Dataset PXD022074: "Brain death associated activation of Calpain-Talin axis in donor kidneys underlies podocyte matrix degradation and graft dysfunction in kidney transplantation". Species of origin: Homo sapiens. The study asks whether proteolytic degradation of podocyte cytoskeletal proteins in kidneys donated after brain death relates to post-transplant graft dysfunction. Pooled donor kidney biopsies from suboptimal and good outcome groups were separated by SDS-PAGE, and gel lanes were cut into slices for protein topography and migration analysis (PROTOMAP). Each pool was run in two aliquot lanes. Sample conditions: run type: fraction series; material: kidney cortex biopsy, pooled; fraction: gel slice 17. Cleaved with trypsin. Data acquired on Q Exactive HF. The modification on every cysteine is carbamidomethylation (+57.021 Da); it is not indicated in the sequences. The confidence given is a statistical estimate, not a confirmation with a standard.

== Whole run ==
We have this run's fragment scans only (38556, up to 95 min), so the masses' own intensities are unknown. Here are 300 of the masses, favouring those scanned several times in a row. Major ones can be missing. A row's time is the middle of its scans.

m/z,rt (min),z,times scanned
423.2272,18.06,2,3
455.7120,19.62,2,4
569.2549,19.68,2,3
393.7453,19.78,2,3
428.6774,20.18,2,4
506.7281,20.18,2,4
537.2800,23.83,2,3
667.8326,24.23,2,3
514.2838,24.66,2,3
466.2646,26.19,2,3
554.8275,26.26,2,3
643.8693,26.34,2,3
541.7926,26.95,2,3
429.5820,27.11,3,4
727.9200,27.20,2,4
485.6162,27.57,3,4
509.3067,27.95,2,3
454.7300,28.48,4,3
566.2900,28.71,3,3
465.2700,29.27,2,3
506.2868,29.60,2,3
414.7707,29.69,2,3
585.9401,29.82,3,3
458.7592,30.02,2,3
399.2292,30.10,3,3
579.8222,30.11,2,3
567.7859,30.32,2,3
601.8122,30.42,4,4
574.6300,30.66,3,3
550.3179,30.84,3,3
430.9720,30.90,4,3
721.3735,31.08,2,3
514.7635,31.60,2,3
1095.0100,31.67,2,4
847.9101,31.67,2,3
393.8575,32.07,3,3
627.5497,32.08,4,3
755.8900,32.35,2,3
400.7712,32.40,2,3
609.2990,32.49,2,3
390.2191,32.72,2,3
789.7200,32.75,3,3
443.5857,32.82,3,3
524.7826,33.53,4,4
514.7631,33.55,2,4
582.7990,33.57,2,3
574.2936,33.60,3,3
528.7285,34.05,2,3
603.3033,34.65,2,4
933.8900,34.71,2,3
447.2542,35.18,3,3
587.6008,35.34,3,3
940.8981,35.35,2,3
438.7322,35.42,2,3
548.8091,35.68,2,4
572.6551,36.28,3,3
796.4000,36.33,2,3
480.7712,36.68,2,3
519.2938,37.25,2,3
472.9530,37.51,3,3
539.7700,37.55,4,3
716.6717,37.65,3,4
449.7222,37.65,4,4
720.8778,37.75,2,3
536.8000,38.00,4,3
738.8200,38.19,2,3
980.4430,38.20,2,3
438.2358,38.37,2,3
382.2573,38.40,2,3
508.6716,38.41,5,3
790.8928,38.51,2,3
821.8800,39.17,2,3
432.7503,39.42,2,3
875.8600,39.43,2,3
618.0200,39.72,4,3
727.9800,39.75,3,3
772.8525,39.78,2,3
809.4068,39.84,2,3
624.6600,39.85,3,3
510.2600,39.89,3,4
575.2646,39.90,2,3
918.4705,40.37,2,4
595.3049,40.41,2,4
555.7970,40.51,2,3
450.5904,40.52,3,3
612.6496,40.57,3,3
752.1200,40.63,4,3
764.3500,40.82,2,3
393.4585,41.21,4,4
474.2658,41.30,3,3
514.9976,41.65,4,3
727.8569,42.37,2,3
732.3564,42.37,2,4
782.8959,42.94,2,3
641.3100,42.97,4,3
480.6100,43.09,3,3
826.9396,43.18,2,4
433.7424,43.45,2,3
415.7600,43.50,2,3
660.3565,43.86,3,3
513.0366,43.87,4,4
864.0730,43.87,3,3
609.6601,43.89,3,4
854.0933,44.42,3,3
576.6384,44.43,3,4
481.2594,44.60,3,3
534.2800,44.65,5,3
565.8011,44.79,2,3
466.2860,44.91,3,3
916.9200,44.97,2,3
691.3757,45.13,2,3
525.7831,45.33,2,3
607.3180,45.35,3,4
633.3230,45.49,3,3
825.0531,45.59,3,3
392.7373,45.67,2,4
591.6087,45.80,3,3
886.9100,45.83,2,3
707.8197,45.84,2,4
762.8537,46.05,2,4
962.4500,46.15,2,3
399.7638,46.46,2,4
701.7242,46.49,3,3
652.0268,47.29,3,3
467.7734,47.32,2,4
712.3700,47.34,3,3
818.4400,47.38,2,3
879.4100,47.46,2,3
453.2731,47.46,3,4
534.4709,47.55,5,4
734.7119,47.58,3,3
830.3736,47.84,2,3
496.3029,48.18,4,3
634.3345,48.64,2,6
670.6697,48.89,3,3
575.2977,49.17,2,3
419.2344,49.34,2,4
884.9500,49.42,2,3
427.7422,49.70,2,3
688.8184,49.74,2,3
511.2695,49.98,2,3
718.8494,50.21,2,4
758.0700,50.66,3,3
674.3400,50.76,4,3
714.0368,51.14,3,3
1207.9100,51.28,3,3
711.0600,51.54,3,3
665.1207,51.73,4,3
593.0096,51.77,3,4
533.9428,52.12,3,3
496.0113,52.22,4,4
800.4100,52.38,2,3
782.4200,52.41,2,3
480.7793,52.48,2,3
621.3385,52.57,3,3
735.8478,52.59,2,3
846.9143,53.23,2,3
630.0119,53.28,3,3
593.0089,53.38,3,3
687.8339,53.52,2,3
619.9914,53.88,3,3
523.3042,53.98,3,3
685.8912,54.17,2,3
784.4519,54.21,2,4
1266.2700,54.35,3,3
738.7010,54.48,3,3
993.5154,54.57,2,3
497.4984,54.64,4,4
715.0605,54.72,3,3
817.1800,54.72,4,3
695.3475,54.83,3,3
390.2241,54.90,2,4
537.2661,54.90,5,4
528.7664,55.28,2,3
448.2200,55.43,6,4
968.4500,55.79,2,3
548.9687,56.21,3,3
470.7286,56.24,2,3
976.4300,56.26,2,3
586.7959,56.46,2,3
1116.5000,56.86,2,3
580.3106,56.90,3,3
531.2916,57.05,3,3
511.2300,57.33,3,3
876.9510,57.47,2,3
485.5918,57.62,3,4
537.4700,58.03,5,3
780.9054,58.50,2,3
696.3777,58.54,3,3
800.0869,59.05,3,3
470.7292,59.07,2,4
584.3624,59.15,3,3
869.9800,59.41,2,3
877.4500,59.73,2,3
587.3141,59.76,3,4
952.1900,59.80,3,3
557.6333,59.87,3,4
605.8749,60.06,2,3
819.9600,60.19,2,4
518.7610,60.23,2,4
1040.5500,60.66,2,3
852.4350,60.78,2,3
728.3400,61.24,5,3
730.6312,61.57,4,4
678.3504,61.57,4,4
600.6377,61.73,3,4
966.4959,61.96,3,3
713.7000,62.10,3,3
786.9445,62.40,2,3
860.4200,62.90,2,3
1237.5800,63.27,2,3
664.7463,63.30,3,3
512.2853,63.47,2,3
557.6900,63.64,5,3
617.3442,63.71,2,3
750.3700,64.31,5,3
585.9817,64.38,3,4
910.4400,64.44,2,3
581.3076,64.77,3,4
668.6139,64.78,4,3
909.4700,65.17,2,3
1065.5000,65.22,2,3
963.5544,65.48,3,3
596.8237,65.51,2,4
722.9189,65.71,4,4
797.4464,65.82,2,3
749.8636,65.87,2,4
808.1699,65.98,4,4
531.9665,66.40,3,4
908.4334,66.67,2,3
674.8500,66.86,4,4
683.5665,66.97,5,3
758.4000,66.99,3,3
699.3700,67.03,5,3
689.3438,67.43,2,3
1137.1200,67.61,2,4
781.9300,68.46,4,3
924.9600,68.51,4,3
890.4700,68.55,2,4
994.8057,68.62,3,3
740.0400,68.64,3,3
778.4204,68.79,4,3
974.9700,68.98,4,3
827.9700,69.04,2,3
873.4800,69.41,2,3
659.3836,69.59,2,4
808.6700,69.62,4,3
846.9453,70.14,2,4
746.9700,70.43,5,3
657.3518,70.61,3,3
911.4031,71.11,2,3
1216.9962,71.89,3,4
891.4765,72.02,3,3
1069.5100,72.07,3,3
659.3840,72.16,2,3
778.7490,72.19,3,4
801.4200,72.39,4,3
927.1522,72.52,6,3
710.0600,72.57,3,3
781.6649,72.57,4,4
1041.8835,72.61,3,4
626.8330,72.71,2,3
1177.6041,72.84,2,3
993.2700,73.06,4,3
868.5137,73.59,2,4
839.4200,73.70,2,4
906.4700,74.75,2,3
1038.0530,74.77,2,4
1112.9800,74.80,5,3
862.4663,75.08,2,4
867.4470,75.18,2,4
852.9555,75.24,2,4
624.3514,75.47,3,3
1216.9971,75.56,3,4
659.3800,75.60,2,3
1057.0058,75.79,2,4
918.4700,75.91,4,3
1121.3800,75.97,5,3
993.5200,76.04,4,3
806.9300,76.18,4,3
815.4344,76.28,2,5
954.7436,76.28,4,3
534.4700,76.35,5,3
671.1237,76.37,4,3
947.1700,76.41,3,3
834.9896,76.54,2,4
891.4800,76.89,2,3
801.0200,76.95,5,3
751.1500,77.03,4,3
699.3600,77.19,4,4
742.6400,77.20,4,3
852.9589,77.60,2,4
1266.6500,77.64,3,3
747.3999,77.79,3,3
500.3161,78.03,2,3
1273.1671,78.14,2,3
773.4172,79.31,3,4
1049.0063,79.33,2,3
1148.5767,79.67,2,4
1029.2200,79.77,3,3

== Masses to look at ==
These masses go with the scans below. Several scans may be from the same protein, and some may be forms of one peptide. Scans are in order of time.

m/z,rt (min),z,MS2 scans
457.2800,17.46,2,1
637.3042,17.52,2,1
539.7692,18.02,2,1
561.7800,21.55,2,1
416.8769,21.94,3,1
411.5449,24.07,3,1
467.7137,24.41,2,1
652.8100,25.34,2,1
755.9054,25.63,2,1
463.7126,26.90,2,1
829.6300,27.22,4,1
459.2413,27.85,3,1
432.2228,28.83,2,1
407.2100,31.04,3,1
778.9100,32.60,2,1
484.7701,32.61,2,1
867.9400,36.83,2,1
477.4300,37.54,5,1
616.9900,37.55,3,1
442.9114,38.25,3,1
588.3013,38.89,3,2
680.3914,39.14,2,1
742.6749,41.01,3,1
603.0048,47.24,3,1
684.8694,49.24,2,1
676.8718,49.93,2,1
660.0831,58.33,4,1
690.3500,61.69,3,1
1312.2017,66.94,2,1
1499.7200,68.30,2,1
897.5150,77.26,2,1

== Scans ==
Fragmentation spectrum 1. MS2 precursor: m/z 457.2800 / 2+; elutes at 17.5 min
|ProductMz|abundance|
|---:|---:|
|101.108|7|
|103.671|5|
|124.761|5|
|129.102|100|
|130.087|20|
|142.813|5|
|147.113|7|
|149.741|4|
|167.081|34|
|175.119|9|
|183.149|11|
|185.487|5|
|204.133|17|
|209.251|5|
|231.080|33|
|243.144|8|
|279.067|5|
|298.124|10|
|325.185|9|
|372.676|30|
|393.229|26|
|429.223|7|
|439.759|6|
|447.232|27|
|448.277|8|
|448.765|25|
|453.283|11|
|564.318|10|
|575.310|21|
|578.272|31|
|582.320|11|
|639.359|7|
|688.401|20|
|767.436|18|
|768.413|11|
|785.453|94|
Proposed sequence: KPLNKEGK (90%)
Fragment annotation: 101.108 -> a1+, 129.102 -> y1-H2O+, 130.087 -> y1-NH3+, 147.113 -> y1+, 204.133 -> y2+, 243.144 -> int. NK, 325.185 -> int. PLN, 393.229 -> y7++, 448.277 -> parent-H2O++, 448.765 -> parent-NH3++, 453.283 -> b4+, 575.310 -> y5+, 582.320 -> int. PLNKE, 688.401 -> y6+, 767.436 -> b7+, 768.413 -> y7-NH3+, 785.453 -> y7+

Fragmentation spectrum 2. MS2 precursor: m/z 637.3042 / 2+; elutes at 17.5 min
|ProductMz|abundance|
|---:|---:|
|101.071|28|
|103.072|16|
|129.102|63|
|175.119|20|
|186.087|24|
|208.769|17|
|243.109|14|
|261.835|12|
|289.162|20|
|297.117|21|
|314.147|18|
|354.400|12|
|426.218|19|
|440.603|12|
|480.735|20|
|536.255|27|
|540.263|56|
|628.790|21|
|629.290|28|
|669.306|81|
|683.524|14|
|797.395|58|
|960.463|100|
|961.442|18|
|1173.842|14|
Proposed sequence: ANQYKENHNR (99%)
Fragment annotation: 101.071 -> immonium Q, 175.119 -> y1+, 186.087 -> b2+, 243.109 -> int. NQ, 289.162 -> y2+, 297.117 -> b3-NH3+, 314.147 -> b3+, 426.218 -> y3+, 480.735 -> y7++, 536.255 -> y8-NH3++, 540.263 -> y4+, 628.790 -> parent-NH3++, 629.290 -> parent-NH3++ iso1, 669.306 -> y5+, 797.395 -> y6+, 960.463 -> y7+

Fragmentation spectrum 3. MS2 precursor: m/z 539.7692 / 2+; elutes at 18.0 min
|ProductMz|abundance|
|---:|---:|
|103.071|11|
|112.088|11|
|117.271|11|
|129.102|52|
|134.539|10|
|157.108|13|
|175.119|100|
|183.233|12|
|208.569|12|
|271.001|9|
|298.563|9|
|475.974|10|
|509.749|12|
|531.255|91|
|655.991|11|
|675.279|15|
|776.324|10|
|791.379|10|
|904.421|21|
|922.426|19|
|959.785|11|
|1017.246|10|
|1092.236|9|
Proposed sequence: RMEEETKR (99%)
Fragment annotation: 112.088 -> immonium R-NH3, 157.108 -> y1-H2O+, 175.119 -> y1+, 531.255 -> parent-NH3++, 675.279 -> b5+, 776.324 -> b6+, 791.379 -> y6+, 904.421 -> b7+, 922.426 -> y7+

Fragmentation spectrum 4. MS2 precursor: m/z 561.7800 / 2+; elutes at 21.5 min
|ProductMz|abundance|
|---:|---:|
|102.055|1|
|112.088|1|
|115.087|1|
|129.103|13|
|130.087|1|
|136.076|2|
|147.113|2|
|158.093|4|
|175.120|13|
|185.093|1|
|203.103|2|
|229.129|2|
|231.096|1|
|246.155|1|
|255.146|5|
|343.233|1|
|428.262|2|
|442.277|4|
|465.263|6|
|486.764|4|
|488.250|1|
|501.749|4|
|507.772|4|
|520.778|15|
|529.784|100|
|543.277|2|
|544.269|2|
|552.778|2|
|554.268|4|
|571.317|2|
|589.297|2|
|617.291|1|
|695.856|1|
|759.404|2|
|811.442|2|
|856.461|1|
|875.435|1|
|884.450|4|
Proposed sequence: ETTREM(ox)IAR (90%)
Fragment annotation: 102.055 -> a1+, 112.088 -> immonium R-NH3, 158.093 -> y1-NH3+, 175.120 -> y1+, 203.103 -> a2+, 229.129 -> y2-NH3+, 231.096 -> b2+, 246.155 -> y2+, 442.277 -> y4-CH4SO+, 488.250 -> b4+, 529.784 -> parent-CH4SO++, 552.778 -> parent-H2O++, 589.297 -> a5+, 617.291 -> b5+, 875.435 -> y7-NH3+, 884.450 -> b8-CH4SO+

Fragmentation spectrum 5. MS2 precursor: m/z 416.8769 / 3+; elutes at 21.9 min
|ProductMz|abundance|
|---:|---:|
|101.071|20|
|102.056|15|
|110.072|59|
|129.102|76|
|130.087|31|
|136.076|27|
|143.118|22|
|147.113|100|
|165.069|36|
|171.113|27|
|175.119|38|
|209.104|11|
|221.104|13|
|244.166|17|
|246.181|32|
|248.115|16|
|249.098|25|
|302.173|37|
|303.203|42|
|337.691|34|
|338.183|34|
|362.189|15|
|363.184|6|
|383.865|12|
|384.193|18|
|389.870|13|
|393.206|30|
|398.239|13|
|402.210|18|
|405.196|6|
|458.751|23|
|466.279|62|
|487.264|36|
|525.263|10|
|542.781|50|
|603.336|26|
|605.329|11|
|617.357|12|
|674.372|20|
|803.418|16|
Proposed sequence: M(ox)QGLEAHKYR (99%)
Fragment annotation: 101.071 -> immonium Q, 102.056 -> immonium E, 110.072 -> immonium H, 136.076 -> immonium Y, 143.118 -> int. GL-CO, 171.113 -> int. GL, 175.119 -> y1+, 209.104 -> int. AH, 302.173 -> y4++, 337.691 -> y5++, 338.183 -> y2+, 393.206 -> y6-H2O++, 402.210 -> y6++, 458.751 -> y7++, 466.279 -> y3+, 487.264 -> y8++, 542.781 -> y9-NH3++, 603.336 -> y4+, 674.372 -> y5+, 803.418 -> y6+

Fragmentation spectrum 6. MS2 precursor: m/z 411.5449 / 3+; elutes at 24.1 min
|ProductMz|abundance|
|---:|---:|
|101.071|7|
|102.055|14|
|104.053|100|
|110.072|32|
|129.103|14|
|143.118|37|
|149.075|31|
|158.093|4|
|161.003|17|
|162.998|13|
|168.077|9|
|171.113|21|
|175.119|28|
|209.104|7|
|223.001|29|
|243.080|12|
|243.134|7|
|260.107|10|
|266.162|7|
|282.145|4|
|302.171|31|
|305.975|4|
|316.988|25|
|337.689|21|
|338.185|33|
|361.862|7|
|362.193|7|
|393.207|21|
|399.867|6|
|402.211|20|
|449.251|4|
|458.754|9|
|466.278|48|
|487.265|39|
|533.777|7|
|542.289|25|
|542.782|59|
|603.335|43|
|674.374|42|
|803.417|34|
Against scan 5, this peptide measures about 16.00 Da lighter. Recurring here: scan 5's y4+, y4++, y5+, y5++, y6+, y6++, y7++ and y8++.
Proposed sequence: MQGLEAHKYR (99%)
Fragment annotation: 101.071 -> immonium Q, 102.055 -> immonium E, 104.053 -> immonium M, 110.072 -> immonium H, 143.118 -> int. GL-CO, 158.093 -> y1-NH3+, 171.113 -> int. GL, 175.119 -> y1+, 209.104 -> int. AH, 243.080 -> b2-NH3+, 243.134 -> int. LE, 260.107 -> b2+, 266.162 -> int. HK, 302.171 -> y4++, 337.689 -> y5++, 338.185 -> y2+, 393.207 -> y6-H2O++, 402.211 -> y6++, 449.251 -> y3-NH3+, 458.754 -> y7++, 466.278 -> y3+, 487.265 -> y8++, 542.289 -> y9-H2O++, 542.782 -> y9-NH3++, 603.335 -> y4+, 674.374 -> y5+, 803.417 -> y6+

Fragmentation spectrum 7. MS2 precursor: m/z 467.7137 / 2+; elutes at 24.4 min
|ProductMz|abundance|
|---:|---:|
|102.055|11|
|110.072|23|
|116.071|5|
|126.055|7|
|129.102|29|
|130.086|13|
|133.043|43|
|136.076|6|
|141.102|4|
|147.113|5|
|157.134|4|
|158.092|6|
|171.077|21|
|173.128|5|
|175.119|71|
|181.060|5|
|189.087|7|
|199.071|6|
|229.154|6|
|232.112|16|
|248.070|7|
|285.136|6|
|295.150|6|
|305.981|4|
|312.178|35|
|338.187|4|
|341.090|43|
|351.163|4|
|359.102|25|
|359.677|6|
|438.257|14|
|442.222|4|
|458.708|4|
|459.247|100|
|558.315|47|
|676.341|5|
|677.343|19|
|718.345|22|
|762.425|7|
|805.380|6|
Proposed sequence: ESCVFHR (99%)
Fragment annotation: 102.055 -> a1+, 110.072 -> immonium H, 133.043 -> immonium C(cam), 158.092 -> y1-NH3+, 175.119 -> y1+, 189.087 -> a2+, 199.071 -> b2-H2O+, 248.070 -> int. SC, 285.136 -> int. FH, 295.150 -> y2-NH3+, 312.178 -> y2+, 351.163 -> y5-NH3++, 359.102 -> b3-H2O+, 359.677 -> y5++, 442.222 -> y3-NH3+, 458.708 -> parent-H2O++, 459.247 -> y3+, 558.315 -> y4+, 718.345 -> y5+, 805.380 -> y6+

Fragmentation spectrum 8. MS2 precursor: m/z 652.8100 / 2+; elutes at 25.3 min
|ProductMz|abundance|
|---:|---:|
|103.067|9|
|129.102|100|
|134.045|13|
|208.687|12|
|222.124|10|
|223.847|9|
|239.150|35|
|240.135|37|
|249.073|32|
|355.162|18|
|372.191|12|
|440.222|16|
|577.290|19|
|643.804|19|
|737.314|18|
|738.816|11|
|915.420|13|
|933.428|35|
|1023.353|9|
Proposed sequence: QKDPVKGMTADD (90%)
Fragment annotation: 134.045 -> y1+, 239.150 -> b2-H2O+, 240.135 -> b2-NH3+, 249.073 -> y2+, 355.162 -> b3-NH3+, 372.191 -> b3+, 577.290 -> b11-H2O++, 643.804 -> parent-H2O++, 737.314 -> y7+, 915.420 -> y9-H2O+, 933.428 -> y9+

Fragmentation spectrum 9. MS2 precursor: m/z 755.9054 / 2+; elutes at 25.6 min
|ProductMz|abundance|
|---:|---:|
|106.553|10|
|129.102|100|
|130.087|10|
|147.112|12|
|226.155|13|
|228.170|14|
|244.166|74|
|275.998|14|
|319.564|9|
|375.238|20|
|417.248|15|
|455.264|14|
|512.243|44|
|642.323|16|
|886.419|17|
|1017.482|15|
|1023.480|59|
Proposed sequence: VKFIHDQTSPNPK (99%)
Fragment annotation: 129.102 -> y1-H2O+, 130.087 -> y1-NH3+, 147.112 -> y1+, 226.155 -> y2-H2O+, 228.170 -> b2+, 244.166 -> y2+, 375.238 -> b3+, 455.264 -> y4+, 512.243 -> y9++, 642.323 -> y11++, 886.419 -> y8+, 1023.480 -> y9+

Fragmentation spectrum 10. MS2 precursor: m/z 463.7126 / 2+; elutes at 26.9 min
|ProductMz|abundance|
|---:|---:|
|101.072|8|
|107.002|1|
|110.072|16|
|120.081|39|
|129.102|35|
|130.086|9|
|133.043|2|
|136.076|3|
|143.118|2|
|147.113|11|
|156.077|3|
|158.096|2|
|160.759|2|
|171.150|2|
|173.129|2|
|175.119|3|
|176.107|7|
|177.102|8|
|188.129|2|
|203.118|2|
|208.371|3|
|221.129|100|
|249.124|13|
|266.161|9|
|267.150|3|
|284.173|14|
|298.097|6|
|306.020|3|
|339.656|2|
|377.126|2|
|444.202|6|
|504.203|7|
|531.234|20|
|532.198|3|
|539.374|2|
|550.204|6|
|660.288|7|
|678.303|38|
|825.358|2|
Proposed sequence: TFFSCHK (99%)
Fragment annotation: 110.072 -> immonium H, 120.081 -> immonium F, 129.102 -> y1-H2O+, 130.086 -> y1-NH3+, 133.043 -> immonium C(cam), 147.113 -> y1+, 221.129 -> a2+, 249.124 -> b2+, 266.161 -> y2-H2O+, 284.173 -> y2+, 298.097 -> int. CH, 339.656 -> y5++, 444.202 -> y3+, 531.234 -> y4+, 532.198 -> int. FSCH, 660.288 -> y5-H2O+, 678.303 -> y5+

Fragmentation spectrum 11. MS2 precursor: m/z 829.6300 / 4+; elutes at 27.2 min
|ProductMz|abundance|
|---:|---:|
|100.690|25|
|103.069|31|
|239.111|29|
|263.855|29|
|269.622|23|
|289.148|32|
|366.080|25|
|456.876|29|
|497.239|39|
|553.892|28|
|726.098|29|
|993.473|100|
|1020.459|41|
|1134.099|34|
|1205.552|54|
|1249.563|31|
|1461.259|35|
Proposed sequence: none found

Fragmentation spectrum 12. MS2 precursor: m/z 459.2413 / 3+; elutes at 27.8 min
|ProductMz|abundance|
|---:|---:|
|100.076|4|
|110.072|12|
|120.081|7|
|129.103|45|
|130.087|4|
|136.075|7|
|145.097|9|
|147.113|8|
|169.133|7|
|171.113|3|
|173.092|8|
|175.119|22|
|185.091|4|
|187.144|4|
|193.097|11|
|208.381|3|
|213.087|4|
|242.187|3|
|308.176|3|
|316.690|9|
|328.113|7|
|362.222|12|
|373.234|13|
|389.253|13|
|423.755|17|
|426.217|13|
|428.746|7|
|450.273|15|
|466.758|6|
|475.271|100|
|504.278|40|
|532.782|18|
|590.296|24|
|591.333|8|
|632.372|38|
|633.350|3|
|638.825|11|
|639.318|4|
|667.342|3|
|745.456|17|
Proposed sequence: VPDDPEHLAARR (99%)
Fragment annotation: 110.072 -> immonium H, 169.133 -> a2+, 175.119 -> y1+, 328.113 -> int. PDD, 362.222 -> y6++, 426.217 -> y11+++, 466.758 -> y8-NH3++, 475.271 -> y8++, 532.782 -> y9++, 590.296 -> y10++, 638.825 -> y11++

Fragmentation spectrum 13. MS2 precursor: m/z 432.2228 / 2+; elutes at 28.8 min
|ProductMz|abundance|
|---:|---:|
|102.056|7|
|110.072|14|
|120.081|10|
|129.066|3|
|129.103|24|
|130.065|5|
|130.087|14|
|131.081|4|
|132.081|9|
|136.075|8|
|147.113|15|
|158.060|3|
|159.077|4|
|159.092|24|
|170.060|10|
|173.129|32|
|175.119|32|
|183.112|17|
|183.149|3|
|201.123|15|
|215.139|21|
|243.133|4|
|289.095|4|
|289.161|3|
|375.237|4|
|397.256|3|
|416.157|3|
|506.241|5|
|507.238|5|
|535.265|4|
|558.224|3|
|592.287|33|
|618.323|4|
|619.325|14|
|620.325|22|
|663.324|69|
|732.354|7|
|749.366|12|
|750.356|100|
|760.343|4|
Proposed sequence: ISAGCLSR (99%)
Fragment annotation: 129.066 -> int. AG, 131.081 -> int. SA-CO, 159.077 -> int. SA, 173.129 -> a2+, 175.119 -> y1+, 183.112 -> b2-H2O+, 201.123 -> b2+, 289.095 -> int. AGC, 375.237 -> y3+, 535.265 -> y4+, 592.287 -> y5+, 663.324 -> y6+, 750.356 -> y7+

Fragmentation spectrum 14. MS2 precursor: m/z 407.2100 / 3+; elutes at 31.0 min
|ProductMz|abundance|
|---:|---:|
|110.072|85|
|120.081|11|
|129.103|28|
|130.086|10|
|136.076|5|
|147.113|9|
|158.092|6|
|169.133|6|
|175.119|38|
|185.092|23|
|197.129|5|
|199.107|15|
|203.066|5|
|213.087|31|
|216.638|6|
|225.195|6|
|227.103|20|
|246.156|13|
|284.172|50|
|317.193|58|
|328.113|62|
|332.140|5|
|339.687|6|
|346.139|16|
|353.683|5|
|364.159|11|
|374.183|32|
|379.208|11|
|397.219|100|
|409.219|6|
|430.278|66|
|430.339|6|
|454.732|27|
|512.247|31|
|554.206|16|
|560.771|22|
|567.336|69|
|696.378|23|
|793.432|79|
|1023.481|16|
Against scan 12, the neutral mass is about 156.09 Da lighter. The peaks in common include that scan's y1+. Shifted by that mass, divided by the ion's charge: that scan's y6++ to 284.172 (y5++ here), y8++ to 397.219 (y7++ here), y9++ to 454.732 (y8++ here), y10++ to 512.247 (y9++ here), y11++ to 560.771 (y10++ here).
Proposed sequence: VPDDPEHLAAR (90%)
Fragment annotation: 110.072 -> immonium H, 158.092 -> y1-NH3+, 169.133 -> a2+, 175.119 -> y1+, 185.092 -> int. PD-CO, 197.129 -> b2+, 199.107 -> int. PE-CO, 213.087 -> int. PD, 227.103 -> int. PE, 246.156 -> y2+, 284.172 -> y5++, 317.193 -> y3+, 328.113 -> int. PDD, 339.687 -> y6-H2O++, 364.159 -> int. PEH, 374.183 -> y10+++, 397.219 -> y7++, 430.278 -> y4+, 454.732 -> y8++, 512.247 -> y9++, 554.206 -> int. PDDPE, 560.771 -> y10++, 567.336 -> y5+, 696.378 -> y6+, 793.432 -> y7+, 1023.481 -> y9+

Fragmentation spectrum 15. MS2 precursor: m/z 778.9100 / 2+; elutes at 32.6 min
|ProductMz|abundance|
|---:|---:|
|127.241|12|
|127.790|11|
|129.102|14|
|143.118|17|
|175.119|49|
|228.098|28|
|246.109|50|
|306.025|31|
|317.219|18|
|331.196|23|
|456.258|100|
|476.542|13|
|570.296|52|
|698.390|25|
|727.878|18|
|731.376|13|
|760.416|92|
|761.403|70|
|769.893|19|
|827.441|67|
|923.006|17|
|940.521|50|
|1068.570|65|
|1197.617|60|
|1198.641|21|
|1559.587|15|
Proposed sequence: TSGIEQLEKNPSPR selected as M+1 (99%)
Fragment annotation: 175.119 -> y1+, 228.098 -> b3-H2O+, 246.109 -> b3+, 456.258 -> y4+, 570.296 -> y5+, 698.390 -> y6+, 727.878 -> y13++, 769.893 -> parent-NH3++, 827.441 -> y7+, 940.521 -> y8+, 1068.570 -> y9+, 1197.617 -> b11+

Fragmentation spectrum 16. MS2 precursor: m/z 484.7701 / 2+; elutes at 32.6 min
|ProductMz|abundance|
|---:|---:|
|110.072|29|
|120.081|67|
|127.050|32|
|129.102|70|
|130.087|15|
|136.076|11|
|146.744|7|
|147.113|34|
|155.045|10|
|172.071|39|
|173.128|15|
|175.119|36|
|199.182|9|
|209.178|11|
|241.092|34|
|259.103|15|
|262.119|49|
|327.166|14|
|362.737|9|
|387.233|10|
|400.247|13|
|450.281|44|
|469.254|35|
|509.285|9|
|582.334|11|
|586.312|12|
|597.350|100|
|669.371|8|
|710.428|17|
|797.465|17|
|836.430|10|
Proposed sequence: GNSLFFRK (99%)
Fragment annotation: 120.081 -> immonium F, 129.102 -> y1-H2O+, 130.087 -> y1-NH3+, 147.113 -> y1+, 155.045 -> b2-NH3+, 172.071 -> b2+, 241.092 -> b3-H2O+, 259.103 -> b3+, 450.281 -> y3+, 597.350 -> y4+, 710.428 -> y5+, 797.465 -> y6+

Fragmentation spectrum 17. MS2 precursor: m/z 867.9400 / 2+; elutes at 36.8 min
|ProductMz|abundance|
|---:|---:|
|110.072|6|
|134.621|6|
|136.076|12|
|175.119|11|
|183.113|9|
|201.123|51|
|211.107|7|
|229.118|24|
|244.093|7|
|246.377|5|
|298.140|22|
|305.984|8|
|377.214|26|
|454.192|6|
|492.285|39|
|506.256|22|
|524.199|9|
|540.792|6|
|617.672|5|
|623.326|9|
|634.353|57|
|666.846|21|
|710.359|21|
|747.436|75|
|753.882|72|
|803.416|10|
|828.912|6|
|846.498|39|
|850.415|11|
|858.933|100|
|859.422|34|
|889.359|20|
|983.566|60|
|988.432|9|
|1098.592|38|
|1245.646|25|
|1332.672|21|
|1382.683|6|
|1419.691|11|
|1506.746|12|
Proposed sequence: EVSSSFDHVIKETTR (99%)
Fragment annotation: 110.072 -> immonium H, 175.119 -> y1+, 201.123 -> a2+, 211.107 -> b2-H2O+, 229.118 -> b2+, 298.140 -> b3-H2O+, 377.214 -> y3+, 492.285 -> y8++, 506.256 -> y4+, 540.792 -> y9-H2O++, 623.326 -> y10++, 634.353 -> y5+, 666.846 -> y11++, 710.359 -> y12++, 747.436 -> y6+, 753.882 -> y13++, 803.416 -> y14++, 846.498 -> y7+, 858.933 -> parent-H2O++, 859.422 -> parent-NH3++, 889.359 -> b8+, 983.566 -> y8+, 988.432 -> b9+, 1098.592 -> y9+, 1245.646 -> y10+, 1332.672 -> y11+, 1506.746 -> y13+

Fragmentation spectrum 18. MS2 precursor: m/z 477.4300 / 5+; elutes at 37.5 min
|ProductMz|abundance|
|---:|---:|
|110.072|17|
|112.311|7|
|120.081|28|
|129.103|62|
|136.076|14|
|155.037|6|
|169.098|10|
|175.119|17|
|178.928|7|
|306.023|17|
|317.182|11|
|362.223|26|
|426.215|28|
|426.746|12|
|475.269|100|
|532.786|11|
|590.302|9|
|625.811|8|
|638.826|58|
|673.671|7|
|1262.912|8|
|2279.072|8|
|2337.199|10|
Proposed sequence: VNQDMCMKVPDDPEHLAARR selected as M+1 (85%); else VN(deam)QDMCMKVPDDPEHLAARR (5%)
Deamidation and a 13C precursor both add about 1 Da.
Fragment annotation for the first candidate: 110.072 -> immonium H, 175.119 -> y1+, 317.182 -> y8+++, 362.223 -> y6++, 426.215 -> y11+++, 426.746 -> y7++, 475.269 -> y8++, 532.786 -> y9++, 590.302 -> y10++, 638.826 -> y11++

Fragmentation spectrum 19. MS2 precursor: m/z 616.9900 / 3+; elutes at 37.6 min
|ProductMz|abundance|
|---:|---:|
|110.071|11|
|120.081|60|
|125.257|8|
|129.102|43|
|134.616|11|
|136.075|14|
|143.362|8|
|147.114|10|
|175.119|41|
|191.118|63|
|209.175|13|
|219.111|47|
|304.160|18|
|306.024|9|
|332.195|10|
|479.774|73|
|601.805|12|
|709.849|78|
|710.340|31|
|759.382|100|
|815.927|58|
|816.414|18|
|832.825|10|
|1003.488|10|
Proposed sequence: AFIVTDEDIRKQEER (90%)
Fragment annotation: 120.081 -> immonium F, 175.119 -> y1+, 191.118 -> a2+, 219.111 -> b2+, 304.160 -> y2+, 332.195 -> b3+, 479.774 -> y7++, 601.805 -> y9++, 709.849 -> y11++, 759.382 -> y12++, 815.927 -> y13++

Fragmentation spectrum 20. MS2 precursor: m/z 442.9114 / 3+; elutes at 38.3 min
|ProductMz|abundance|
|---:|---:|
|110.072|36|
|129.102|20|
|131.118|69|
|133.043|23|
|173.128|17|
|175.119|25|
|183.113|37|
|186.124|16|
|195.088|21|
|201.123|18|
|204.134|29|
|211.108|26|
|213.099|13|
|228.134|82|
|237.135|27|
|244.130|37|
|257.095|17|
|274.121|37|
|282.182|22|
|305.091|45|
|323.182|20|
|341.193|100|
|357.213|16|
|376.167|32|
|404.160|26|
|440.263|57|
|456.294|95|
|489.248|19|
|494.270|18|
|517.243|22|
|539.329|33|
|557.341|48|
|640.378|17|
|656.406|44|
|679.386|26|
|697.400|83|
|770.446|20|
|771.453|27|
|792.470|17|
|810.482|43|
Proposed sequence: LCSGVLGTVVHGK (99%)
Fragment annotation: 110.072 -> immonium H, 129.102 -> y1-H2O+, 133.043 -> immonium C(cam), 186.124 -> y2-H2O+, 204.134 -> y2+, 244.130 -> int. SGV, 274.121 -> b2+, 305.091 -> int. CSG, 323.182 -> y3-H2O+, 341.193 -> y3+, 357.213 -> int. SGVL, 404.160 -> int. CSGV, 440.263 -> y4+, 489.248 -> a5+, 517.243 -> b5+, 539.329 -> y5+, 640.378 -> y6+, 679.386 -> y7-H2O+, 697.400 -> y7+, 792.470 -> y8-H2O+, 810.482 -> y8+
Likely also present: LNVTPLAR, charge 2, m/z 442.27; its peaks: 175.119 -> y1+, 228.134 -> b2+, 456.294 -> y4+, 557.341 -> y5+, 656.406 -> y6+, 770.446 -> y7+

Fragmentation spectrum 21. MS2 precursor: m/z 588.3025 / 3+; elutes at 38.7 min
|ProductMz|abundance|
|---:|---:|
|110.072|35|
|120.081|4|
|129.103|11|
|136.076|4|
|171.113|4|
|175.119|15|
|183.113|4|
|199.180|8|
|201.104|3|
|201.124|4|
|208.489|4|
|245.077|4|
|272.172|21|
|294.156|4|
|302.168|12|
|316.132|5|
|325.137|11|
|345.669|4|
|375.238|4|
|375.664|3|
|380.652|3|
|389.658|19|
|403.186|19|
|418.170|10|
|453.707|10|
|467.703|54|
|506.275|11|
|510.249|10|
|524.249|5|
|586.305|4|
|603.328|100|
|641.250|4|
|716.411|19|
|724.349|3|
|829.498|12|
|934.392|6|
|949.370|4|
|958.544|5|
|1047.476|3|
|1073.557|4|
Proposed sequence: VGHSTAHDEIIPMSIR (99%)
Fragment annotation: 110.072 -> immonium H, 129.103 -> a2+, 175.119 -> y1+, 183.113 -> int. SI-H2O, 201.124 -> int. SI, 245.077 -> int. DE, 294.156 -> b3+, 302.168 -> y5++, 316.132 -> int. PMS, 345.669 -> b7++, 375.238 -> y3+, 403.186 -> b8++, 467.703 -> b9++, 506.275 -> y4+, 524.249 -> b10++, 586.305 -> y5-NH3+, 603.328 -> y5+, 716.411 -> y6+, 829.498 -> y7+, 934.392 -> b9+, 958.544 -> y8+, 1047.476 -> b10+, 1073.557 -> y9+

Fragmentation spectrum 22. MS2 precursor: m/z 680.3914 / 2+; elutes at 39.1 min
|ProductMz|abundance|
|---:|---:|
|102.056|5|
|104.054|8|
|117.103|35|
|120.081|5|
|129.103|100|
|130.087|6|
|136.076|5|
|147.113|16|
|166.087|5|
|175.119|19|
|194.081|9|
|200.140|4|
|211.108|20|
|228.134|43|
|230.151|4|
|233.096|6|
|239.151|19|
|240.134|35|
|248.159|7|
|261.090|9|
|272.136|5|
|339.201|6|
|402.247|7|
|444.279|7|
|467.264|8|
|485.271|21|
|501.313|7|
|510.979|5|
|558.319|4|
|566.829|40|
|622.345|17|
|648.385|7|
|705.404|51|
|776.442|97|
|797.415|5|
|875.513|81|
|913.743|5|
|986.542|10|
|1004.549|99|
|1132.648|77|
Proposed sequence: VQKEVAGFVLNR (99%)
Fragment annotation: 102.056 -> immonium E, 120.081 -> immonium F, 175.119 -> y1+, 200.140 -> a2+, 211.108 -> b2-NH3+, 228.134 -> b2+, 272.136 -> y2-NH3+, 339.201 -> b3-NH3+, 402.247 -> y3+, 467.264 -> b4-H2O+, 485.271 -> b4+, 501.313 -> y4+, 558.319 -> y10-NH3++, 566.829 -> y10++, 622.345 -> y11-NH3++, 648.385 -> y5+, 705.404 -> y6+, 776.442 -> y7+, 875.513 -> y8+, 986.542 -> y9-H2O+, 1004.549 -> y9+, 1132.648 -> y10+

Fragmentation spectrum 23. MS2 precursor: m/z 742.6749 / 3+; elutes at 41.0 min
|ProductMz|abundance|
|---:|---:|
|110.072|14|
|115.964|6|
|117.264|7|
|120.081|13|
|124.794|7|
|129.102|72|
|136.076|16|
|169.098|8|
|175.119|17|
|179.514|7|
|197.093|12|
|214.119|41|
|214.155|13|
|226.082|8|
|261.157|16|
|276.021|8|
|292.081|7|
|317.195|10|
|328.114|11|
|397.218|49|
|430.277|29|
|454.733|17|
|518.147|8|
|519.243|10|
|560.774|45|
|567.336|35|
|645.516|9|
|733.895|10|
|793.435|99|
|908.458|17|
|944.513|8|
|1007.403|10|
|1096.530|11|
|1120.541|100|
Relative to scan 14, the neutral mass is about 1006.39 Da heavier. Shared peaks include scan 14's y1+, y3+, y4+, y5+, y7+, y7++, y8++ and y10++.
Proposed sequence: VNQDMCMKVPDDPEHLAAR (99%)
Fragment annotation: 110.072 -> immonium H, 175.119 -> y1+, 197.093 -> b2-NH3+, 214.119 -> b2+, 292.081 -> int. MC, 317.195 -> y3+, 328.114 -> int. PDD, 397.218 -> y7++, 430.277 -> y4+, 454.733 -> y8++, 519.243 -> int. CMKV, 560.774 -> y10++, 567.336 -> y5+, 793.435 -> y7+, 908.458 -> y8+, 1007.403 -> b8+, 1120.541 -> y10+

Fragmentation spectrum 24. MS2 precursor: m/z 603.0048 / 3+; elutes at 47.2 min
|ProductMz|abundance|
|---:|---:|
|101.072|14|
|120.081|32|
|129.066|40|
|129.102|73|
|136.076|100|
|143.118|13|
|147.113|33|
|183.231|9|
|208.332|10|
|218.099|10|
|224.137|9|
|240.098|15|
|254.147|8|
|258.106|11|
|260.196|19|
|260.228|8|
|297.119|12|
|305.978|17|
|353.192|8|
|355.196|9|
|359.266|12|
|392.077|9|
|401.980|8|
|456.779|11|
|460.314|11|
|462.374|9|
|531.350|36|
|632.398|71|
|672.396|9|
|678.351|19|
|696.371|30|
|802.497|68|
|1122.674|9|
Proposed sequence: EQGLKGTYQGLTATVLK (99%)
Fragment annotation: 101.072 -> immonium Q, 129.102 -> y1-H2O+, 136.076 -> immonium Y, 147.113 -> y1+, 240.098 -> b2-H2O+, 258.106 -> b2+, 260.196 -> y2+, 297.119 -> b3-H2O+, 359.266 -> y3+, 456.779 -> y9-H2O++, 460.314 -> y4+, 531.350 -> y5+, 632.398 -> y6+, 696.371 -> b7-H2O+, 802.497 -> y8+

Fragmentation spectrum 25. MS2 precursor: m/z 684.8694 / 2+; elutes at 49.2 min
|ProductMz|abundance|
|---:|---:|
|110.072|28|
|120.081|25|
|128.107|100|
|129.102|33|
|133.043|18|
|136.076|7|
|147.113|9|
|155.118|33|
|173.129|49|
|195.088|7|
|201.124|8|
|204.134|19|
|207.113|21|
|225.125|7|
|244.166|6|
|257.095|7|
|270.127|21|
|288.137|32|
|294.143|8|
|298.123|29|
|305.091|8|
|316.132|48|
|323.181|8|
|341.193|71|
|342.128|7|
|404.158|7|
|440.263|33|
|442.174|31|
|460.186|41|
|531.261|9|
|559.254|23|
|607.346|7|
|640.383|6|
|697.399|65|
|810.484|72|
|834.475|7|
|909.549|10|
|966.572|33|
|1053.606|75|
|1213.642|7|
Relative to scan 20, this peptide measures about 42.01 Da heavier. Shared peaks include scan 20's y2+, y3+, y4+, y6+, y7+ and y8+. Moved by the same mass: that scan's b2+ to 316.132, b5+ to 559.254.
Proposed sequence: (ac)-LCSGVLGTVVHGK (90%)
Fragment annotation: 110.072 -> immonium H, 128.107 -> a1+, 129.102 -> y1-H2O+, 133.043 -> immonium C(cam), 147.113 -> y1+, 173.129 -> int. TV-CO, 195.088 -> int. HG, 201.124 -> int. TV, 204.134 -> y2+, 288.137 -> a2+, 298.123 -> b2-H2O+, 305.091 -> int. CSG, 316.132 -> b2+, 323.181 -> y3-H2O+, 341.193 -> y3+, 404.158 -> int. CSGV, 440.263 -> y4+, 442.174 -> b4-H2O+, 460.186 -> b4+, 531.261 -> a5+, 559.254 -> b5+, 640.383 -> y6+, 697.399 -> y7+, 810.484 -> y8+, 909.549 -> y9+, 966.572 -> y10+, 1053.606 -> y11+, 1213.642 -> y12+

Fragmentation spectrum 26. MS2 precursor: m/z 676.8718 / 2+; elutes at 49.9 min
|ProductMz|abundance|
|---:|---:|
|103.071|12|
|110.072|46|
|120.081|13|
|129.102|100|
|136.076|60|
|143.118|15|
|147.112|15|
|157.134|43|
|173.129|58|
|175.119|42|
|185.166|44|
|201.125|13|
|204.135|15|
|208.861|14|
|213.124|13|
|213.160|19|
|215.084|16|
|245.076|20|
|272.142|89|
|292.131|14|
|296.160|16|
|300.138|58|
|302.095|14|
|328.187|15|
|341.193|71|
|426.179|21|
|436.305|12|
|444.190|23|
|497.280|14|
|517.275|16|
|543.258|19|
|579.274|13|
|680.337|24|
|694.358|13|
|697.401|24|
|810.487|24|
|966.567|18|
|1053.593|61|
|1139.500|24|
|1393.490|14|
Compared with scan 20, this peptide measures about 26.02 Da heavier. Shared peaks include that scan's y2+, y3+, y7+ and y8+. Shifted by that mass: scan 20's b2+ to 300.138, b5+ to 543.258.
Proposed sequence: (+26)-LCSGVLGTVVHGK (85%)
Fragment annotation: 110.072 -> immonium H, 129.102 -> y1-H2O+, 147.112 -> y1+, 173.129 -> int. TV-CO, 185.166 -> int. VL-CO, 201.125 -> int. TV, 204.135 -> y2+, 213.160 -> int. VL, 272.142 -> a2+, 300.138 -> b2+, 341.193 -> y3+, 426.179 -> b4-H2O+, 444.190 -> b4+, 543.258 -> b5+, 697.401 -> y7+, 810.487 -> y8+, 966.567 -> y10+, 1053.593 -> y11+

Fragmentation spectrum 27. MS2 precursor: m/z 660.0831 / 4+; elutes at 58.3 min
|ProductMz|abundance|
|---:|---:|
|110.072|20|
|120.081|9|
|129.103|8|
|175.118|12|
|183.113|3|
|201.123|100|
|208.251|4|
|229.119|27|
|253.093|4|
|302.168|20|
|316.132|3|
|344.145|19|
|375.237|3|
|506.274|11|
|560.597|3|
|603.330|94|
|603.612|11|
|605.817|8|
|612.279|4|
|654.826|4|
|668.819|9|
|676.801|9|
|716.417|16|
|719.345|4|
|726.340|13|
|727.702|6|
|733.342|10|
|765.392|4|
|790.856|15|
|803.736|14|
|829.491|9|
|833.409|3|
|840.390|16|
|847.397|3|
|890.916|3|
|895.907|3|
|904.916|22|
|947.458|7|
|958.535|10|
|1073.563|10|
Against scan 21, the neutral mass is about 874.42 Da heavier. The peaks in common include that scan's y3+, y4+, y5+, y5++, y6+, y7+, y8+ and y9+. Shifted by that mass, divided by the ion's charge: that scan's b8++ to 840.390 (b15++ here), b9++ to 904.916 (b16++ here).
Proposed sequence: DLDIFDRVGHSTAHDEIIPMSIR (99%)
Fragment annotation: 110.072 -> immonium H, 120.081 -> immonium F, 175.118 -> y1+, 201.123 -> a2+, 229.119 -> b2+, 253.093 -> int. HD, 302.168 -> y5++, 316.132 -> int. PMS, 344.145 -> b3+, 375.237 -> y3+, 506.274 -> y4+, 560.597 -> b15+++, 603.330 -> y5+, 603.612 -> b16+++, 605.817 -> y10++, 716.417 -> y6+, 727.702 -> y19+++, 765.392 -> y20+++, 803.736 -> y21+++, 829.491 -> y7+, 840.390 -> b15++, 895.907 -> b16-H2O++, 904.916 -> b16++, 958.535 -> y8+, 1073.563 -> y9+

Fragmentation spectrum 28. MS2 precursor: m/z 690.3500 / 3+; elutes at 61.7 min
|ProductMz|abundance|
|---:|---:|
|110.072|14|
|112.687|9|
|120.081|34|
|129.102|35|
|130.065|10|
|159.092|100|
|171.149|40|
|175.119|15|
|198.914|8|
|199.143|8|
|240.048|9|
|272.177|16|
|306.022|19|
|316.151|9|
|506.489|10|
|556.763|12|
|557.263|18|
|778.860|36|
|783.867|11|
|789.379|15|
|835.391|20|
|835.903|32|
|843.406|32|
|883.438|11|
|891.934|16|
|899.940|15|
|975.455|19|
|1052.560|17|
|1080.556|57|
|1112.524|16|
Proposed sequence: no reliable match

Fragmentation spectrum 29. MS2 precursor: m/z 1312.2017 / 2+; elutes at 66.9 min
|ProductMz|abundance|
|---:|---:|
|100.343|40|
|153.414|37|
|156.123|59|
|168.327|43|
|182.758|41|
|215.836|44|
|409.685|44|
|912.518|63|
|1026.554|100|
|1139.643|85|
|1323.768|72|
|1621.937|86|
Proposed sequence: GM(ox)GSGQLQNLGAAVAILGGPGTVQGVVR (60%)
Fragment annotation: 912.518 -> y9+, 1026.554 -> y11+, 1139.643 -> y12+, 1323.768 -> y14+, 1621.937 -> y18+

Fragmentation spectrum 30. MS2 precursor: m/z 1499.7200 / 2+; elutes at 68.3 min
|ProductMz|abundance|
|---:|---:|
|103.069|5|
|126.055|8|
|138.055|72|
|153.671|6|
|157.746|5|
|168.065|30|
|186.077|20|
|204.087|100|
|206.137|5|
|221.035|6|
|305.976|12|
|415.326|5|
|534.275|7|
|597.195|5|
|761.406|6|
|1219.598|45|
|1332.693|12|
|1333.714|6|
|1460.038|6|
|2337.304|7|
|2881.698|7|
Proposed sequence: no peptide assigned

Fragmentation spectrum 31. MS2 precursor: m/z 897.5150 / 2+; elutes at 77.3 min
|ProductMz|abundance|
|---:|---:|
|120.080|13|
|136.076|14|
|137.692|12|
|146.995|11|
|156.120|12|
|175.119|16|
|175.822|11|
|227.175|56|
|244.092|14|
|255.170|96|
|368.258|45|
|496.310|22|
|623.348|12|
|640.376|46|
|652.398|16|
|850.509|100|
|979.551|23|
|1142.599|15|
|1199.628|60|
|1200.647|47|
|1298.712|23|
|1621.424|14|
Proposed sequence: (ac)-VLIQVGYEPLPPTIGR (85%)
Fragment annotation: 136.076 -> immonium Y, 175.119 -> y1+, 227.175 -> a2+, 255.170 -> b2+, 368.258 -> b3+, 496.310 -> b4+, 623.348 -> y6-NH3+, 640.376 -> y6+, 652.398 -> b6+, 850.509 -> y8+, 979.551 -> y9+, 1142.599 -> y10+, 1199.628 -> y11+, 1298.712 -> y12+

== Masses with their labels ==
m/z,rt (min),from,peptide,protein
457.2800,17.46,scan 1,KPLNKEGK,RPS6
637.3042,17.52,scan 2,ANQYKENHNR,COPS7B
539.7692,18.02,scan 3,RMEEETKR,PITPNA
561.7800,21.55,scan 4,ETTREM(ox)IAR,MTCH2
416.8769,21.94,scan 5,M(ox)QGLEAHKYR,SLC25A1
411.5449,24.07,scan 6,MQGLEAHKYR,SLC25A1
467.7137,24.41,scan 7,ESCVFHR,CTDSP1 (or a close relative)
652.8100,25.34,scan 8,QKDPVKGMTADD,PITPNA
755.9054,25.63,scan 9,VKFIHDQTSPNPK,SLC25A1
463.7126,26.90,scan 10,TFFSCHK,SCPEP1
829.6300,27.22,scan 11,not assigned,-
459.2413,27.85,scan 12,VPDDPEHLAARR,CRYL1
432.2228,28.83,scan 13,ISAGCLSR,NRIP2
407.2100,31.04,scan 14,VPDDPEHLAAR,CRYL1
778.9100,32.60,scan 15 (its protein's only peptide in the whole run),TSGIEQLEKNPSPR selected as M+1,SULT1B1 (rests on one peptide)
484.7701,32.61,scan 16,GNSLFFRK,MTCH2
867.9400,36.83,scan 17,EVSSSFDHVIKETTR,MTCH2
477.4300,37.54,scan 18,VNQDMCMKVPDDPEHLAARR selected as M+1,CRYL1
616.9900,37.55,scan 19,AFIVTDEDIRKQEER,MBD2
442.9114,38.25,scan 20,LCSGVLGTVVHGK,MTCH2
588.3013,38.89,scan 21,VGHSTAHDEIIPMSIR,MLEC
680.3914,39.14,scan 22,VQKEVAGFVLNR,CRYL1
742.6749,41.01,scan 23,VNQDMCMKVPDDPEHLAAR,CRYL1
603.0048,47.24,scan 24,EQGLKGTYQGLTATVLK,SLC25A1
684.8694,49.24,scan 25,(ac)-LCSGVLGTVVHGK,MTCH2
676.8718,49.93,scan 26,(+26)-LCSGVLGTVVHGK,MTCH2
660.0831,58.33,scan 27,DLDIFDRVGHSTAHDEIIPMSIR,MLEC
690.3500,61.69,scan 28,not assigned,-
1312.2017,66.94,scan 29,GM(ox)GSGQLQNLGAAVAILGGPGTVQGVVR (uncertain),"CCS, if the peptide is right"
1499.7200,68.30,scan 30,not assigned,-
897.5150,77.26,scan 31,(ac)-VLIQVGYEPLPPTIGR,MTCH2

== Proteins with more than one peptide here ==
- Scans 3 and 8: 2 peptides of Phosphatidylinositol transfer protein alpha isoform (PITPNA, Q00169). These scans cover residues 245-252 and 259-270 of its 270 residues.
- Scans 4, 16, 17, 20, 25, 26 and 31: 5 peptides of Mitochondrial carrier homolog 2 (MTCH2, Q9Y6C9). These scans cover residues 26-41, 78-90, 112-131 and 281-288 of its 303 residues.
- Scans 5, 6, 9 and 24: 3 peptides of Tricarboxylate transport protein, mitochondrial (SLC25A1, P53007). These scans cover residues 148-160, 174-190 and 248-257 of its 311 residues.
- Scans 12, 14, 18, 22 and 23: 5 peptides of Lambda-crystallin homolog (CRYL1, Q9Y2S2). These scans cover residues 186-197 and 280-299 of its 319 residues.
- Scans 21 and 27: 2 peptides of Malectin (MLEC, Q14165). These scans cover residues 152-174 of its 292 residues.